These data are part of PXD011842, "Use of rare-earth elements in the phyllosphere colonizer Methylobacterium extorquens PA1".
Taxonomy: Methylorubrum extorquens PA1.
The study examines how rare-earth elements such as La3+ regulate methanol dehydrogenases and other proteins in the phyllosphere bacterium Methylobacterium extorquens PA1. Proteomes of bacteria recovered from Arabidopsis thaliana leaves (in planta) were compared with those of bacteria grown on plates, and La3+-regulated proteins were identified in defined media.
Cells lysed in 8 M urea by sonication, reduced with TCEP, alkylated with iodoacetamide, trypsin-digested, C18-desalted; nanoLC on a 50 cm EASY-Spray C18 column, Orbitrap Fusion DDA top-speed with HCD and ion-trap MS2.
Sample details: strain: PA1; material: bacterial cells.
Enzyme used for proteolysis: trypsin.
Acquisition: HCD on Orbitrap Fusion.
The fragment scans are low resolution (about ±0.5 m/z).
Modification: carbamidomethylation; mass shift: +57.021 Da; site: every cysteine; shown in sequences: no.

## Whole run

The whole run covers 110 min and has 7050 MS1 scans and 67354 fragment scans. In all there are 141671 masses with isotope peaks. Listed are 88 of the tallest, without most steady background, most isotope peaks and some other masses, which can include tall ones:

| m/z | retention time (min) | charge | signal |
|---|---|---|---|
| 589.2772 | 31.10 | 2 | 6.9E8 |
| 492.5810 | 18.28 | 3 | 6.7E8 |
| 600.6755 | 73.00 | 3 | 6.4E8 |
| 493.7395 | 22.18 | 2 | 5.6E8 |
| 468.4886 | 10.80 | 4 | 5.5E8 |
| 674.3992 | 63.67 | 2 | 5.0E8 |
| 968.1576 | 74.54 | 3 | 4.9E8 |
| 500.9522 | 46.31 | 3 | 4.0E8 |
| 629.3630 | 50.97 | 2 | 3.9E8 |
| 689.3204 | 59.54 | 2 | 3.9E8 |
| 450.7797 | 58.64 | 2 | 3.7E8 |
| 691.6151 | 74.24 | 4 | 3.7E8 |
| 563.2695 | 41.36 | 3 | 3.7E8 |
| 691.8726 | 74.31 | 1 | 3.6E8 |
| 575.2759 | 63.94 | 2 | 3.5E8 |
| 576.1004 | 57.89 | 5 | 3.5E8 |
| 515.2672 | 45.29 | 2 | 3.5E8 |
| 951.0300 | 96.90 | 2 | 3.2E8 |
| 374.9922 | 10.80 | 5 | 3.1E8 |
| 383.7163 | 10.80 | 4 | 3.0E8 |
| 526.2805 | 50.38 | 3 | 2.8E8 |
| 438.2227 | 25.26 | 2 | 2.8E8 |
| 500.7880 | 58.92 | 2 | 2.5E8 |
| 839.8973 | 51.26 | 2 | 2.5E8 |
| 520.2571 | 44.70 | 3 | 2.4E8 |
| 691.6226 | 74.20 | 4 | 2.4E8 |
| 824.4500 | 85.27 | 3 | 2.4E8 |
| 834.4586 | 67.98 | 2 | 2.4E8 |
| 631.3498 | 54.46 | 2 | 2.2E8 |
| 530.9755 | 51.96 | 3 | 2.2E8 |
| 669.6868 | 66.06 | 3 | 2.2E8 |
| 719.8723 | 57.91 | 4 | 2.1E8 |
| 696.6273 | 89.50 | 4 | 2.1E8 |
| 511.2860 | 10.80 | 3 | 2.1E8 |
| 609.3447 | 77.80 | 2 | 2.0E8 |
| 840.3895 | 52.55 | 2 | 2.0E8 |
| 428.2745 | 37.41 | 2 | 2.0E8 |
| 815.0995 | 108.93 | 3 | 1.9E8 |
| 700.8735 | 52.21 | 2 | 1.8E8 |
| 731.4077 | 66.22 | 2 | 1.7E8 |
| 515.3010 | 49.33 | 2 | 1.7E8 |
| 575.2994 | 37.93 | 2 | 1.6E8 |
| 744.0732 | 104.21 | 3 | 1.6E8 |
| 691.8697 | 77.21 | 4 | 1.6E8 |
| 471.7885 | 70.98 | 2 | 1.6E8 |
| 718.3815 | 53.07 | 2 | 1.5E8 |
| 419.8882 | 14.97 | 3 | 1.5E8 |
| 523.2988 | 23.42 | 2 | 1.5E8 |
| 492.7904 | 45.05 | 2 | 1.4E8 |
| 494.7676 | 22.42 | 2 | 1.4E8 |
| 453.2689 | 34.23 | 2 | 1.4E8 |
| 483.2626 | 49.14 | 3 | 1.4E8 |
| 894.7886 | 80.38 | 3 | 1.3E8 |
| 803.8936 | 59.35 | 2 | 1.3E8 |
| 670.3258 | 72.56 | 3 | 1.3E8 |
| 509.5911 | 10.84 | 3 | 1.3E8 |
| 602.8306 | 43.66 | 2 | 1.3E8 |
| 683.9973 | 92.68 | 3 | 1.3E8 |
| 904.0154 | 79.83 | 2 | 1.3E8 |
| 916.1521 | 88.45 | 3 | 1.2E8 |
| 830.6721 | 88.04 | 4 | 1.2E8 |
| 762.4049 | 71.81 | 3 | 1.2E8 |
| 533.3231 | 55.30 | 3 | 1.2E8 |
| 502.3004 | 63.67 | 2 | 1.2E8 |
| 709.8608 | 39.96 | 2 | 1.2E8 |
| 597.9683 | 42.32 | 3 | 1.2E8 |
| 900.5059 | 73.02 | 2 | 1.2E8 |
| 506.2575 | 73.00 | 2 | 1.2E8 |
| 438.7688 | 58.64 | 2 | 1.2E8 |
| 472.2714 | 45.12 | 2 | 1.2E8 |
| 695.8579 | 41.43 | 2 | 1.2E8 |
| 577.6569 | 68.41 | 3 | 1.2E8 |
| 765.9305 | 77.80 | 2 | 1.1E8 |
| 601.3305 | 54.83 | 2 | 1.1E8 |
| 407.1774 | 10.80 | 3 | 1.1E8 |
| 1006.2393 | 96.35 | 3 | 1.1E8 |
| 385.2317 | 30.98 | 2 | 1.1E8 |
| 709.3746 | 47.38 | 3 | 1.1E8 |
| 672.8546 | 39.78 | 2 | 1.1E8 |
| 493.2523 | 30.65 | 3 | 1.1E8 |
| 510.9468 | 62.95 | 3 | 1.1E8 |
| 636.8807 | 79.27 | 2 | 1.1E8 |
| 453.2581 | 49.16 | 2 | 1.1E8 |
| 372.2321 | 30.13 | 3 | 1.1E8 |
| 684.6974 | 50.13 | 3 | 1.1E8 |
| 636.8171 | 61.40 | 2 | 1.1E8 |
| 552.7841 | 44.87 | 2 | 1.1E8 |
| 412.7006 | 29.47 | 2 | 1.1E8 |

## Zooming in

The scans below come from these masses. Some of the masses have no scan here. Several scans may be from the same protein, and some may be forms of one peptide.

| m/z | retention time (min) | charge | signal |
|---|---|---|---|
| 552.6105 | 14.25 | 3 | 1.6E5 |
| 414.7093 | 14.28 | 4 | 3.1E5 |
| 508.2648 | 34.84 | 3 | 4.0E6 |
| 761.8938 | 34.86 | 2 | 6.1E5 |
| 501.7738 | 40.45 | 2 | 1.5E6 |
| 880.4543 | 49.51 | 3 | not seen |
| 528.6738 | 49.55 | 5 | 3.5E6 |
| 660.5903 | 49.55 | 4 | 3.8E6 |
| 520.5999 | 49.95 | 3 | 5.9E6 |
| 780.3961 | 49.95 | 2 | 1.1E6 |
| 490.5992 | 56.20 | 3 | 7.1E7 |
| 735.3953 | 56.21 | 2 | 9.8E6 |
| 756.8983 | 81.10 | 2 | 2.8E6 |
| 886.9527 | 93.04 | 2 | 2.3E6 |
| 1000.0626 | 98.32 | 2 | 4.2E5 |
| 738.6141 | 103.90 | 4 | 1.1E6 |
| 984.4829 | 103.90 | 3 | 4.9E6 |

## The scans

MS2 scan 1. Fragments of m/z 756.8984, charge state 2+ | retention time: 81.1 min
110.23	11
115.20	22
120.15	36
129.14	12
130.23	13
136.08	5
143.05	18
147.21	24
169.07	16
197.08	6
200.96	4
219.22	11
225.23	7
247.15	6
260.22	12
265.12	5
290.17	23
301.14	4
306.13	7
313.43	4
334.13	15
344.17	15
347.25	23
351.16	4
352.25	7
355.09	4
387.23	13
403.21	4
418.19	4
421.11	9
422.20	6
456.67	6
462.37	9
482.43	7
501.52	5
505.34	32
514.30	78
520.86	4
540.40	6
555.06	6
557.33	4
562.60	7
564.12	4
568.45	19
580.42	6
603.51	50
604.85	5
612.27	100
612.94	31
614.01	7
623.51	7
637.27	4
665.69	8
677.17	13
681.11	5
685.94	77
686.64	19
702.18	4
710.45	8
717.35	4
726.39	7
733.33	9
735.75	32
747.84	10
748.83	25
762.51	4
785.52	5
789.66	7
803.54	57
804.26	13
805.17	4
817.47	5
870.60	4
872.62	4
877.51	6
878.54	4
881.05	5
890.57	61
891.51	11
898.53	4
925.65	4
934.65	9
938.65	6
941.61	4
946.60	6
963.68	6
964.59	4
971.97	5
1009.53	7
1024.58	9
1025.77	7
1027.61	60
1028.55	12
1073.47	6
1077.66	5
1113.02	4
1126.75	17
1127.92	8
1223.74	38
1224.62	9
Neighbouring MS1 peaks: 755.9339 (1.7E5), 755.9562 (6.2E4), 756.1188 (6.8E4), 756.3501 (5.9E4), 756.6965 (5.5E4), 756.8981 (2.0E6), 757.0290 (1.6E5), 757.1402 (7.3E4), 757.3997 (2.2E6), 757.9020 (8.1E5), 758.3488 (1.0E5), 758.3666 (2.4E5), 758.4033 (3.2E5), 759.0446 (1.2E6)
Interpretation: [Carbamyl]-VFPVHSPMIDSIK
Certainty: 90%
Alternatives: none found
What each peak is: 110.23: Imm-H | 115.20: a1 | 120.15: Imm-F | 129.14: y1-H2O | 130.23: y1-NH3 | 143.05: b1 | 147.21: y1 | 260.22: y2 | 290.17: b2 | 347.25: y3 | 387.23: b3 | 462.37: y4 | 505.34: y9-H2O 2+ | 514.30: y9 2+ | 557.33: y5-H2O | 603.51: y11-H2O 2+ | 612.27: y11 2+ | 623.51: b5 | 677.17: y12-H2O 2+ | 685.94: y12 2+ | 710.45: b6 | 747.84: precursor-H2O 2+ | 785.52: y7-H2O | 803.54: y7 | 872.62: y8-H2O | 890.57: y8 | 891.51: y8 isotope | 938.65: b8 | 1009.53: y9-H2O | 1027.61: y9 | 1028.55: y9 isotope | 1126.75: y10 | 1127.92: y10 isotope | 1223.74: y11 | 1224.62: y11 isotope

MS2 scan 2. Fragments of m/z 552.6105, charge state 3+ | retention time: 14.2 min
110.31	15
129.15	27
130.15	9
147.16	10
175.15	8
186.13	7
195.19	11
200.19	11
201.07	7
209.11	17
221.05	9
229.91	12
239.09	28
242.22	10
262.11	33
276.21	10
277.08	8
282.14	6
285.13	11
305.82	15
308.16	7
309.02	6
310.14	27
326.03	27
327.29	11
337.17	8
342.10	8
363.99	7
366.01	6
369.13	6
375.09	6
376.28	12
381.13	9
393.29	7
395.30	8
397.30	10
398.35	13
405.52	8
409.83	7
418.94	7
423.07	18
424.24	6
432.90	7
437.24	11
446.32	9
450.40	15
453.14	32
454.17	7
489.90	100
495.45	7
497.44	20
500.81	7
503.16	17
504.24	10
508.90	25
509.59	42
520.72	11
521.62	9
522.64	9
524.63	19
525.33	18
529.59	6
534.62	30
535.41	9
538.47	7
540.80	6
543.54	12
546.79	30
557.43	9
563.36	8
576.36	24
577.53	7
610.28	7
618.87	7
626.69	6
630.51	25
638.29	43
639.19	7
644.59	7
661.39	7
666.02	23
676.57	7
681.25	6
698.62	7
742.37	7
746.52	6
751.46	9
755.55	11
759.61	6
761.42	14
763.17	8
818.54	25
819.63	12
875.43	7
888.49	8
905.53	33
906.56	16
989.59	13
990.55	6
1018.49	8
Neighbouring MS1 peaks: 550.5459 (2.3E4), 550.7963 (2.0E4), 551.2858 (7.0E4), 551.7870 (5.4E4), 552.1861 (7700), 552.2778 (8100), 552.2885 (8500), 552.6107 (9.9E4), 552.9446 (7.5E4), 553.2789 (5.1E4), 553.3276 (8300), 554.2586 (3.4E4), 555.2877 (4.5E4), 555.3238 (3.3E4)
Interpretation: MGHAGAIISGGKGGAEDK
Certainty: 99%
Alternatives: none found
What each peak is: 110.31: Imm-H | 129.15: y1-H2O | 147.16: y1 | 262.11: y2 | 308.16: b3-H2O | 326.03: b3 | 376.28: b8 2+ | 397.30: b4 | 409.83: y9 2+ | 453.14: y10 2+ | 525.33: b6 | 546.79: precursor-H2O 3+ | 576.36: y6 | 577.53: y6 isotope | 630.51: y14 2+ | 638.29: b7 | 639.19: b7 isotope | 666.02: y15 2+ | 751.46: b8 | 755.55: b17 2+ | 761.42: y8 | 763.17: y17 2+ | 818.54: y9 | 819.63: y9 isotope | 905.53: y10 | 906.56: y10 isotope | 1018.49: y11

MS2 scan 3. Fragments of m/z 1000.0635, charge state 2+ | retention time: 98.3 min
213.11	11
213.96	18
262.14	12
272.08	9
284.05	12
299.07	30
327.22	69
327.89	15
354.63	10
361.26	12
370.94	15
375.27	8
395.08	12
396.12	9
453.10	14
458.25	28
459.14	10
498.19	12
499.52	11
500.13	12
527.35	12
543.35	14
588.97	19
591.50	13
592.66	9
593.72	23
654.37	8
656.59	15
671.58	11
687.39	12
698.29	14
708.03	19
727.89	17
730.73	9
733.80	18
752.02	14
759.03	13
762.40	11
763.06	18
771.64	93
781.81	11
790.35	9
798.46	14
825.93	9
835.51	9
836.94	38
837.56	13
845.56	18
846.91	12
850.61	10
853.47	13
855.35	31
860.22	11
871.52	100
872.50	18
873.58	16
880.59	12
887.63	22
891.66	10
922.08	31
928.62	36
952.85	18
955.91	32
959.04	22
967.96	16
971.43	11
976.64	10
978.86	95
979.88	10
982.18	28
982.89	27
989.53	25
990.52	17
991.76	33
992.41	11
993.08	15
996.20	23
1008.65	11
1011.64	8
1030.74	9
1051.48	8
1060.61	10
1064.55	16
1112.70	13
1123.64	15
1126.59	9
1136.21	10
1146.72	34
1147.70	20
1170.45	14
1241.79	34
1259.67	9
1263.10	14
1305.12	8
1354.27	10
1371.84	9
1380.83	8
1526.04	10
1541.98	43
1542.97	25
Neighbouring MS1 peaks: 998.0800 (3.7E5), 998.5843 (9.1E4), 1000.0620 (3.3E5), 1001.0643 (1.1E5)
Interpretation: [Carbamyl]-IGIMPANIFKPGSVGIVSR
Certainty: 90%
Alternatives: none found
What each peak is: 262.14: y2 | 327.22: b3 | 361.26: y3 | 458.25: b4 | 459.14: b4 isotope | 527.35: a5 | 687.39: y13 2+ | 771.64: y15 2+ | 835.51: b8-H2O | 836.94: y16 2+ | 853.47: b8 | 871.52: y9 | 872.50: y9 isotope | 922.08: y18 2+ | 1146.72: y11 | 1147.70: y11 isotope | 1259.67: y12 | 1541.98: y15 | 1542.97: y15 isotope

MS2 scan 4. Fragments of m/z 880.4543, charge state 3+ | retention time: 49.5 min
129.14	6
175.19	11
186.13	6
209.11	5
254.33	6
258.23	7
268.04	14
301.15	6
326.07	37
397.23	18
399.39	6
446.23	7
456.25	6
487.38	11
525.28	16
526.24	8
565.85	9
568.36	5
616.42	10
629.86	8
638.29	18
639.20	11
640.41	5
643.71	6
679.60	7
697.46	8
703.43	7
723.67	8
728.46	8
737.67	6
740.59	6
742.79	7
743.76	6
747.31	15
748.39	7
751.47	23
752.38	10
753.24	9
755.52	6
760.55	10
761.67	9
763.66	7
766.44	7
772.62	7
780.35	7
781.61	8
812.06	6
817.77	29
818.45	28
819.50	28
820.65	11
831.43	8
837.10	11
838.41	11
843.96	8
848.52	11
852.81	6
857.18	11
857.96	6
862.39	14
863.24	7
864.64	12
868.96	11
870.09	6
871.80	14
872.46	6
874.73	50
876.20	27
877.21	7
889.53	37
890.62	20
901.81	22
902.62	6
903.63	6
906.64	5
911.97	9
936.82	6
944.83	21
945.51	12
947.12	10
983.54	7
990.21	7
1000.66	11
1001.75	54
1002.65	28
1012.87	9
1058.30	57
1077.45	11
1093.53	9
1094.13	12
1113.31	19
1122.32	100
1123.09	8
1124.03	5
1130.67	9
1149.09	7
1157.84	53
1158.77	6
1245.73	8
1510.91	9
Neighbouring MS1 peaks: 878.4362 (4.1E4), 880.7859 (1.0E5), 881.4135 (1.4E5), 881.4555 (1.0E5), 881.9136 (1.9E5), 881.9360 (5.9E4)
Compared with scan 2, this peptide measures about 983.53 Da heavier. Shared peaks include that scan's b3, b4, b6, b7, b8 and b17 2+. Shifted by that mass, divided by the ion's charge: scan 2's y1 to 1130.67 (y11 here), y2 to 1245.73 (y12 here), y9 2+ to 901.81 (y19 2+ here), y14 2+ to 1122.32 (y24 2+ here), y15 2+ to 1157.84 (y25 2+ here).
Interpretation: MGHAGAIISGGKGGAEDKIAAMEAAGIR
Certainty: 99%
Alternatives: none found
What each peak is: 175.19: y1 | 326.07: b3 | 397.23: b4 | 399.39: y4-NH3 | 487.38: y5 | 525.28: b6 | 565.85: y11 2+ | 616.42: y6 | 638.29: b7 | 747.31: y7 | 748.39: y7 isotope | 751.47: b8 | 752.38: b8 isotope | 755.52: b17 2+ | 780.35: y16 2+ | 818.45: y8 | 819.50: b18 2+ | 837.10: y27 3+ | 838.41: b9 | 872.46: y9-NH3 | 874.73: precursor-H2O 3+ | 876.20: b19 2+ | 889.53: y9 | 890.62: y9 isotope | 901.81: y19 2+ | 947.12: b21 2+ | 1001.75: y21 2+ | 1012.87: b22 2+ | 1058.30: y22 2+ | 1077.45: b23 2+ | 1093.53: y23 2+ | 1122.32: y24 2+ | 1130.67: y11 | 1157.84: y25 2+ | 1245.73: y12

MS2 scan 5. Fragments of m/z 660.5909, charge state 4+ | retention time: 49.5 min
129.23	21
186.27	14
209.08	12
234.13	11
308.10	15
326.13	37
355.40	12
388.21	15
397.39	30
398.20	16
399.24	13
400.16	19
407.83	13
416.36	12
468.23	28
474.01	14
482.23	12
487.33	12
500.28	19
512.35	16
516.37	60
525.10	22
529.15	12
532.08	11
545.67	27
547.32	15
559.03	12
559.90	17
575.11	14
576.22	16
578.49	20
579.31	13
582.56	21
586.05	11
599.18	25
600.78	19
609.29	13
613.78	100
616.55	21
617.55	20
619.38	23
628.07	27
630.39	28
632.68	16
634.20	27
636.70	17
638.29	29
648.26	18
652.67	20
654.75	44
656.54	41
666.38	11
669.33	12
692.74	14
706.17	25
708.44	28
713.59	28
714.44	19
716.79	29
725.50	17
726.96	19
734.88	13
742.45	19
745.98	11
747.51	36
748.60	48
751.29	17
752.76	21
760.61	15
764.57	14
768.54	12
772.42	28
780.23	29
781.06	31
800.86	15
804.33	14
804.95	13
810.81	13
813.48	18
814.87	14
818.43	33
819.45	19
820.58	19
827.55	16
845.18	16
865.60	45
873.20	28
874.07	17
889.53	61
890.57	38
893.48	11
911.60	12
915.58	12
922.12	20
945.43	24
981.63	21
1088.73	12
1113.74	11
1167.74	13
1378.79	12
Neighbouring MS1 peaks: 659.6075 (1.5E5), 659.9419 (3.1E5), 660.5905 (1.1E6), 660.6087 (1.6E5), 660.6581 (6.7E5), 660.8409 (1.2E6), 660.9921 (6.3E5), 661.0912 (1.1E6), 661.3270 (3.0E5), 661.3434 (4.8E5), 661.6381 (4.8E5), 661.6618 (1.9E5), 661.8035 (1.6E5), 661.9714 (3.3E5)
Same neutral mass as scan 4, in a different charge state and at about the same time. Shared peaks include that scan's b3, b4, b7, y5, y7, y8 and y9.
Interpretation: MGHAGAIISGGKGGAEDKIAAMEAAGIR
Certainty: 99%
Alternatives: none found
What each peak is: 326.13: b3 | 397.39: b4 | 416.36: y4 | 487.33: y5 | 638.29: b7 | 747.51: y7 | 748.60: y24 3+ | 818.43: y8 | 873.20: y18 2+ | 889.53: y9 | 890.57: y9 isotope | 911.60: b20 2+ | 1167.74: b26-H2O 2+

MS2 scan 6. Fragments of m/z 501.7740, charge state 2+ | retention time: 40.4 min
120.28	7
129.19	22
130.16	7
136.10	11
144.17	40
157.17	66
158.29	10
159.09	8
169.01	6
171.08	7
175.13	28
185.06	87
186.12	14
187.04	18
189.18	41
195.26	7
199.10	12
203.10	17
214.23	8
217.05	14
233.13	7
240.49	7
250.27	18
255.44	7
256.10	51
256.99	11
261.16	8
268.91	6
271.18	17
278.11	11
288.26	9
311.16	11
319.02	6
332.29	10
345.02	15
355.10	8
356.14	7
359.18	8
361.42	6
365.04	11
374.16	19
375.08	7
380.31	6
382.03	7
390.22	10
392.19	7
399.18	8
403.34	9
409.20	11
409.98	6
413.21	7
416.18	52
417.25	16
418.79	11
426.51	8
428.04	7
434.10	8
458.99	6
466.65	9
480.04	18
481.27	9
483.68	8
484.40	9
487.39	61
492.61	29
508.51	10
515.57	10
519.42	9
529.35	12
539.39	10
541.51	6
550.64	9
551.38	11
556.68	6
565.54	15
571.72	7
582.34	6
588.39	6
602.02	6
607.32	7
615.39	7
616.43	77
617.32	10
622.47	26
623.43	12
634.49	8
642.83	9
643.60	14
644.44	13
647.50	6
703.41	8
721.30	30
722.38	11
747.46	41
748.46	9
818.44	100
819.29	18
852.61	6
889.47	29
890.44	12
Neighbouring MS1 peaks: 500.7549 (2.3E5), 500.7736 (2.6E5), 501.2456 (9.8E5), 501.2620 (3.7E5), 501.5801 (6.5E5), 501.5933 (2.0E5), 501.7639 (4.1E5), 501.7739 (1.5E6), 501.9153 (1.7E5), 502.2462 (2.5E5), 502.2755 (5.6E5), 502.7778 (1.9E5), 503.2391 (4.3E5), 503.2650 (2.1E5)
Compared with scan 5, this peptide measures about 1636.80 Da lighter. Recurring here: that scan's y4, y5, y7, y8 and y9.
Interpretation: IAAMEAAGIR
Certainty: 99%
Alternatives: none found
What each peak is: 157.17: a2 | 175.13: y1 | 185.06: b2 | 256.10: b3 | 271.18: y2-NH3 | 288.26: y2 | 359.18: a4 | 399.18: y4-NH3 | 416.18: y4 | 417.25: y4 isotope | 487.39: y5 | 616.43: y6 | 617.32: y6 isotope | 747.46: y7 | 748.46: y7 isotope | 818.44: y8 | 819.29: y8 isotope | 889.47: y9 | 890.44: y9 isotope

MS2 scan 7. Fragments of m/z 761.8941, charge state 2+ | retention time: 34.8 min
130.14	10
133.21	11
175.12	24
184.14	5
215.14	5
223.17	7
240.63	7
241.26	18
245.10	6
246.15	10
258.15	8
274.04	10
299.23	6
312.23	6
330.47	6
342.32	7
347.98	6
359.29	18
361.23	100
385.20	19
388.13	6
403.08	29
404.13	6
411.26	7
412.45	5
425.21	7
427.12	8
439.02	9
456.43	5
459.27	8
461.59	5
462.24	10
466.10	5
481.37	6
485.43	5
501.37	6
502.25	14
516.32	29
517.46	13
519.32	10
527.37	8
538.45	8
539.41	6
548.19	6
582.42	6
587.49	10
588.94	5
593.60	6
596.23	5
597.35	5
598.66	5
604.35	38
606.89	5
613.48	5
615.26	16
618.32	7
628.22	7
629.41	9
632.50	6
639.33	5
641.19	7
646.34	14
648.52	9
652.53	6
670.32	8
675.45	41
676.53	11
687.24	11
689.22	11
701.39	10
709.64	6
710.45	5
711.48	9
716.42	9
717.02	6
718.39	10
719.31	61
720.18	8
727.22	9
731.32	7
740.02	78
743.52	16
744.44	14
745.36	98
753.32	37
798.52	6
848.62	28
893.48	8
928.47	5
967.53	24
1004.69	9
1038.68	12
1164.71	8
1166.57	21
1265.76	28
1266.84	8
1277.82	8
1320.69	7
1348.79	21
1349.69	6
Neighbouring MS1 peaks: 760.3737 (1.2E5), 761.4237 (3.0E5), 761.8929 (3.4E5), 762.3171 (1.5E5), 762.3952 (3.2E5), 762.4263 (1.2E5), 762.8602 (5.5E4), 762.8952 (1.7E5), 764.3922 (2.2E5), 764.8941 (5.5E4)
Interpretation: TRVQAYEGVCIAR
Certainty: 99%
Alternatives: none found
What each peak is: 175.12: y1 | 241.26: b2-NH3 | 246.15: y2 | 258.15: b2 | 342.32: y3-NH3 | 359.29: y3 | 403.08: y7 2+ | 485.43: b4 | 501.37: y4-H2O | 502.25: y4-NH3 | 519.32: y4 | 538.45: b5-H2O | 618.32: y5 | 675.45: y6 | 676.53: y6 isotope | 701.39: b6-H2O | 711.48: y12 2+ | 719.31: b6 | 720.18: b6 isotope | 753.32: precursor-H2O 2+ | 848.62: b7 | 967.53: y8 | 1004.69: b9 | 1038.68: y9 | 1164.71: b10 | 1166.57: y10 | 1265.76: y11 | 1266.84: y11 isotope | 1277.82: b11 | 1348.79: b12 | 1349.69: b12 isotope

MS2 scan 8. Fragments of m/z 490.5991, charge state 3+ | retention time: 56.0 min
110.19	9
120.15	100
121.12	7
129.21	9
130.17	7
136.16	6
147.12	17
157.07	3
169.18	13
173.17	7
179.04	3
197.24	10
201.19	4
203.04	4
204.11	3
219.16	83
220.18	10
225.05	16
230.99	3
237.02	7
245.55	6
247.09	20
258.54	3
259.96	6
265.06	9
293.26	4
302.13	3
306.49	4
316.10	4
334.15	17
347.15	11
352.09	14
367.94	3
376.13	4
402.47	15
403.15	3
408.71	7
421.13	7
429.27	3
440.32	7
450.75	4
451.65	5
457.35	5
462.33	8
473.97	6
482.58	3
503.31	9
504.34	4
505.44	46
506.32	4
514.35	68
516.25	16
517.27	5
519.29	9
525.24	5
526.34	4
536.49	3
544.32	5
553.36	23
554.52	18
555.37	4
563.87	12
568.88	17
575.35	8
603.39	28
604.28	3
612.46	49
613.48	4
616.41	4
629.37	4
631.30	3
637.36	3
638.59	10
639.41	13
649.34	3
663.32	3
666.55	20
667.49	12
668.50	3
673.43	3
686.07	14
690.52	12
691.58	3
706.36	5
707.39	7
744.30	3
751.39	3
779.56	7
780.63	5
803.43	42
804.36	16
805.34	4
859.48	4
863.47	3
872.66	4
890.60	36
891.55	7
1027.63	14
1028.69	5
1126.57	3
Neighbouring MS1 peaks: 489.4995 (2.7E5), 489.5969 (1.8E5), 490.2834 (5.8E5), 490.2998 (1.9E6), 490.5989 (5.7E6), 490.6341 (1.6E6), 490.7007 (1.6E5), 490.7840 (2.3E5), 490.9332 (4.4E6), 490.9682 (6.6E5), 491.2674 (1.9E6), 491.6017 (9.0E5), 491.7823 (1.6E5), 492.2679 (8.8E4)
Relative to scan 1, this peptide measures about 43.01 Da lighter. The peaks in common include that scan's y4, y7, y8, y9, y9 2+, y10, y11 2+ and y12 2+. Moved by the same mass: scan 1's b2 to 247.09.
Interpretation: VFPVHSPMIDSIK
Certainty: 99%
Alternatives: none found
What each peak is: 110.19: Imm-H | 120.15: Imm-F | 129.21: y1-H2O | 147.12: y1 | 219.16: a2 | 247.09: b2 | 334.15: b6 2+ | 347.15: y3 | 402.47: y7 2+ | 462.33: y4 | 514.35: y9 2+ | 553.36: b10-H2O 2+ | 563.87: y10 2+ | 575.35: y5 | 603.39: y11-H2O 2+ | 612.46: y11 2+ | 686.07: y12 2+ | 706.36: y6 | 803.43: y7 | 804.36: y7 isotope | 890.60: y8 | 891.55: y8 isotope | 1027.63: y9 | 1028.69: y9 isotope | 1126.57: y10

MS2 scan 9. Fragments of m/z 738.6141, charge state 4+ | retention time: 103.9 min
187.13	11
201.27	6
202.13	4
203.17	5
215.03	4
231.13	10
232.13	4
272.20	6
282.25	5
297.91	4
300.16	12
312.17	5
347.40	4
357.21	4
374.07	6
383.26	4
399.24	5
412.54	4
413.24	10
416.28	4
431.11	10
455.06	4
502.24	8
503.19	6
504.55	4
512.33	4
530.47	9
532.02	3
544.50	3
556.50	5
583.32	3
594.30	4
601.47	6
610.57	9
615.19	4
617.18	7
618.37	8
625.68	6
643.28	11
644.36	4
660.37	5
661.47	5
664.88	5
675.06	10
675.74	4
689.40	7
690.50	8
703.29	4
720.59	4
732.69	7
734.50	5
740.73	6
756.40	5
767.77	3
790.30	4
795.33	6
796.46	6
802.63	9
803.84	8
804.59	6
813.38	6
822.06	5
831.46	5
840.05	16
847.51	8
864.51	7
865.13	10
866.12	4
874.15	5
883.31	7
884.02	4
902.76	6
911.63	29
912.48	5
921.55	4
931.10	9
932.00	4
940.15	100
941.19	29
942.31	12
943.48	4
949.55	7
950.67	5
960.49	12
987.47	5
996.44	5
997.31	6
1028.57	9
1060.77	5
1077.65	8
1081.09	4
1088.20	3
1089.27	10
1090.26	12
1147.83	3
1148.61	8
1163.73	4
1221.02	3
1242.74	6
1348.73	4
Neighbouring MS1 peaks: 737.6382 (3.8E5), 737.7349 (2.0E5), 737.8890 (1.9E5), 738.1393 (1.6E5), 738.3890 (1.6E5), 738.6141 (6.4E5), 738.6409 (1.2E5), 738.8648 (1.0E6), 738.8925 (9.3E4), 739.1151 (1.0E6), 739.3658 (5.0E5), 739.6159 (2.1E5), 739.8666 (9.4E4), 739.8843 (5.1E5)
Interpretation: TESIVMIGEIGGSAEEEAAQFLADEAKR
Certainty: 99%
Alternatives: none found
What each peak is: 203.17: a2 | 231.13: b2 | 300.16: b3-H2O | 413.24: b4-H2O | 431.11: b4 | 512.33: b5-H2O | 610.57: y11 2+ | 618.37: y5 | 643.28: b6-H2O | 644.36: b6-H2O isotope | 675.06: y12 2+ | 689.40: y6 | 756.40: b7-H2O | 802.63: b16 2+ or y7 | 831.46: b8 | 911.63: y17 2+ | 931.10: y18-H2O 2+ | 940.15: y18 2+ | 949.55: y8 | 950.67: y8 isotope | 960.49: b9 | 1077.65: y9 | 1148.61: y10 | 1348.73: y12

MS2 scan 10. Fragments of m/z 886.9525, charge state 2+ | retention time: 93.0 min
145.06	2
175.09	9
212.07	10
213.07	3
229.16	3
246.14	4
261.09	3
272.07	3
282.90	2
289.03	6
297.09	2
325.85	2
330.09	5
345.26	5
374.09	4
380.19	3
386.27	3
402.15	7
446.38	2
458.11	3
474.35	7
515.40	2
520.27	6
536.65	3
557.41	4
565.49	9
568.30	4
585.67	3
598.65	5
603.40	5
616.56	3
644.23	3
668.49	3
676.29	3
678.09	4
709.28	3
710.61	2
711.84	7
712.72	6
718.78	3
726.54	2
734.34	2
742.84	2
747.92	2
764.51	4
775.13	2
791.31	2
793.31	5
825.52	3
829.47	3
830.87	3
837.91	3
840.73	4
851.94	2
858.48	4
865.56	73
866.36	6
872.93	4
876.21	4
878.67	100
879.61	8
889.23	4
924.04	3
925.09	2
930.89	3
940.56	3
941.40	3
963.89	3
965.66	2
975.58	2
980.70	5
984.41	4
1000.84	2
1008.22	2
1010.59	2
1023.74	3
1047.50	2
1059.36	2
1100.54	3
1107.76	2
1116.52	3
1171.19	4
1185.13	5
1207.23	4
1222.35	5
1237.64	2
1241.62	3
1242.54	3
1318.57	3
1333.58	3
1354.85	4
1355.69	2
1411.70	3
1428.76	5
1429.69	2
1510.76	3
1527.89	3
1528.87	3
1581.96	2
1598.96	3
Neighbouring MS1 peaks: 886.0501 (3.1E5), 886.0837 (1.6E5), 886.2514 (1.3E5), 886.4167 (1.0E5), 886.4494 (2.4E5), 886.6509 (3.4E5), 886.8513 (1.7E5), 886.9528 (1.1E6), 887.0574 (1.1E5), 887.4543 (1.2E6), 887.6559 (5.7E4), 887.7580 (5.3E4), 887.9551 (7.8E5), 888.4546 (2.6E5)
Interpretation: [Carbamyl]-MNIIEQLEREEVAR
Certainty: 90%
Alternatives: none found
What each peak is: 175.09: b1 or y1 | 229.16: y2-NH3 | 246.14: y2 | 261.09: a2 | 272.07: b2-NH3 | 289.03: b2 | 345.26: y3 | 402.15: b3 | 474.35: y4 | 515.40: b4 | 565.49: y9 2+ | 603.40: y5 | 644.23: b5 | 1241.62: y10-NH3 | 1242.54: y10-NH3 isotope | 1411.70: b11-NH3 | 1428.76: b11 | 1429.69: b11 isotope | 1510.76: b12-NH3 | 1527.89: b12 | 1528.87: b12 isotope

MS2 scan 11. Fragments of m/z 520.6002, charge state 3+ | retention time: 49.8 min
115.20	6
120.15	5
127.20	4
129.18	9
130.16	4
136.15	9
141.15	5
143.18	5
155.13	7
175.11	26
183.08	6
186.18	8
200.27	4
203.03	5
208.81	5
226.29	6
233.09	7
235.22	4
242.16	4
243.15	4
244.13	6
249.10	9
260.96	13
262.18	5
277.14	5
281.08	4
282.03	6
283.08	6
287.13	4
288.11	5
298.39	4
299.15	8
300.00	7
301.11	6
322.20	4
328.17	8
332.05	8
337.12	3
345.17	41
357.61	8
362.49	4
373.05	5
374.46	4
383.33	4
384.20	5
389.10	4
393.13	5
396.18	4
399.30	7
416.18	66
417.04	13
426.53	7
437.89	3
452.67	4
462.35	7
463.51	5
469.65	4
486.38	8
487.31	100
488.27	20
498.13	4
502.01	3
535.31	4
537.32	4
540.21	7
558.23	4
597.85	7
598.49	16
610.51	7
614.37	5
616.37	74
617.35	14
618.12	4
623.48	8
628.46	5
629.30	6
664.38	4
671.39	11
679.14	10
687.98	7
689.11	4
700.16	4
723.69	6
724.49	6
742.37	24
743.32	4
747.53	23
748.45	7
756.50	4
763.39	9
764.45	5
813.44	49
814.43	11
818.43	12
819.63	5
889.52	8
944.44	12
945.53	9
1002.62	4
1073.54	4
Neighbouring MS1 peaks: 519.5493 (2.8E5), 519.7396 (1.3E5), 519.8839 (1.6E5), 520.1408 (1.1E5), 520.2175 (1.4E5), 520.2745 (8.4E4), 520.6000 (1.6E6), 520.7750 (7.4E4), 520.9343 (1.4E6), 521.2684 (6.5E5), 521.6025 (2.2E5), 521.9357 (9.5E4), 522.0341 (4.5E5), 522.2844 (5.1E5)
Against scan 6, the neutral mass is about 557.25 Da heavier. Shared peaks include scan 6's y1, y4, y5, y6, y7, y8 and y9. Moved by the same mass: that scan's b2 to 742.37 (b8 here), b3 to 813.44 (b9 here).
Interpretation: GGAEDKIAAMEAAGIR
Certainty: 99%
Alternatives: none found
What each peak is: 175.11: y1 | 186.18: b3 | 328.17: y3-NH3 | 345.17: y3 | 416.18: y4 | 417.04: y4 isotope | 487.31: y5 | 488.27: y5 isotope | 540.21: b6-H2O | 558.23: b6 | 616.37: y6 | 617.35: y6 isotope | 671.39: b7 | 742.37: b8 | 743.32: b8 isotope | 747.53: y7 | 748.45: y7 isotope | 813.44: b9 | 814.43: b9 isotope | 818.43: y8 | 819.63: y8 isotope | 889.52: y9 | 944.44: b10 | 945.53: b10 isotope | 1002.62: y10 | 1073.54: b11

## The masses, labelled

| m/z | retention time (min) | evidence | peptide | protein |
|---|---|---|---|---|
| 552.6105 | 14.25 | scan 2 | MGHAGAIISGGKGGAEDK | sucD |
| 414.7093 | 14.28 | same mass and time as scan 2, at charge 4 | MGHAGAIISGGKGGAEDK | sucD |
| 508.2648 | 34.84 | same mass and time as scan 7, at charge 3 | TRVQAYEGVCIAR | rplS |
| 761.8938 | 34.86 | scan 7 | TRVQAYEGVCIAR | rplS |
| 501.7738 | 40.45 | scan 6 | IAAMEAAGIR | sucD |
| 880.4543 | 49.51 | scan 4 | MGHAGAIISGGKGGAEDKIAAMEAAGIR | sucD |
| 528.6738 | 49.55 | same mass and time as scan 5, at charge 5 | MGHAGAIISGGKGGAEDKIAAMEAAGIR | sucD |
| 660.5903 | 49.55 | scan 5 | MGHAGAIISGGKGGAEDKIAAMEAAGIR | sucD |
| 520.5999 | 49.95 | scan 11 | GGAEDKIAAMEAAGIR | sucD |
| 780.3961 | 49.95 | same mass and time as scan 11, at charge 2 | GGAEDKIAAMEAAGIR | sucD |
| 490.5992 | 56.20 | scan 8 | VFPVHSPMIDSIK | rplS |
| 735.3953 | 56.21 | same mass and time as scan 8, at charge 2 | VFPVHSPMIDSIK | rplS |
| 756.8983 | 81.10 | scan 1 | [Carbamyl]-VFPVHSPMIDSIK | rplS |
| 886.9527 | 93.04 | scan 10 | [Carbamyl]-MNIIEQLEREEVAR | rplS |
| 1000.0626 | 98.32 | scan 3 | [Carbamyl]-IGIMPANIFKPGSVGIVSR | sucD |
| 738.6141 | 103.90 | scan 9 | TESIVMIGEIGGSAEEEAAQFLADEAKR | sucD |
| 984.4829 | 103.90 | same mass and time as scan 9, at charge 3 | TESIVMIGEIGGSAEEEAAQFLADEAKR | sucD |

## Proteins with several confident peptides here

- Scans 1, 7, 8 and 10: 3 peptides of Large ribosomal subunit protein bL19 (rplS, A9W963, Methylorubrum extorquens). These scans cover residues 1-14, 40-52 and 75-87 of its 134 residues.
- Scans 2, 3, 4, 5, 6, 9 and 11: 6 peptides of Succinate--CoA ligase [ADP-forming] subunit alpha (sucD, A0AAX3WME1, Methylorubrum extorquens). These scans cover residues 135-153, 201-228 and 249-276 of its 295 residues.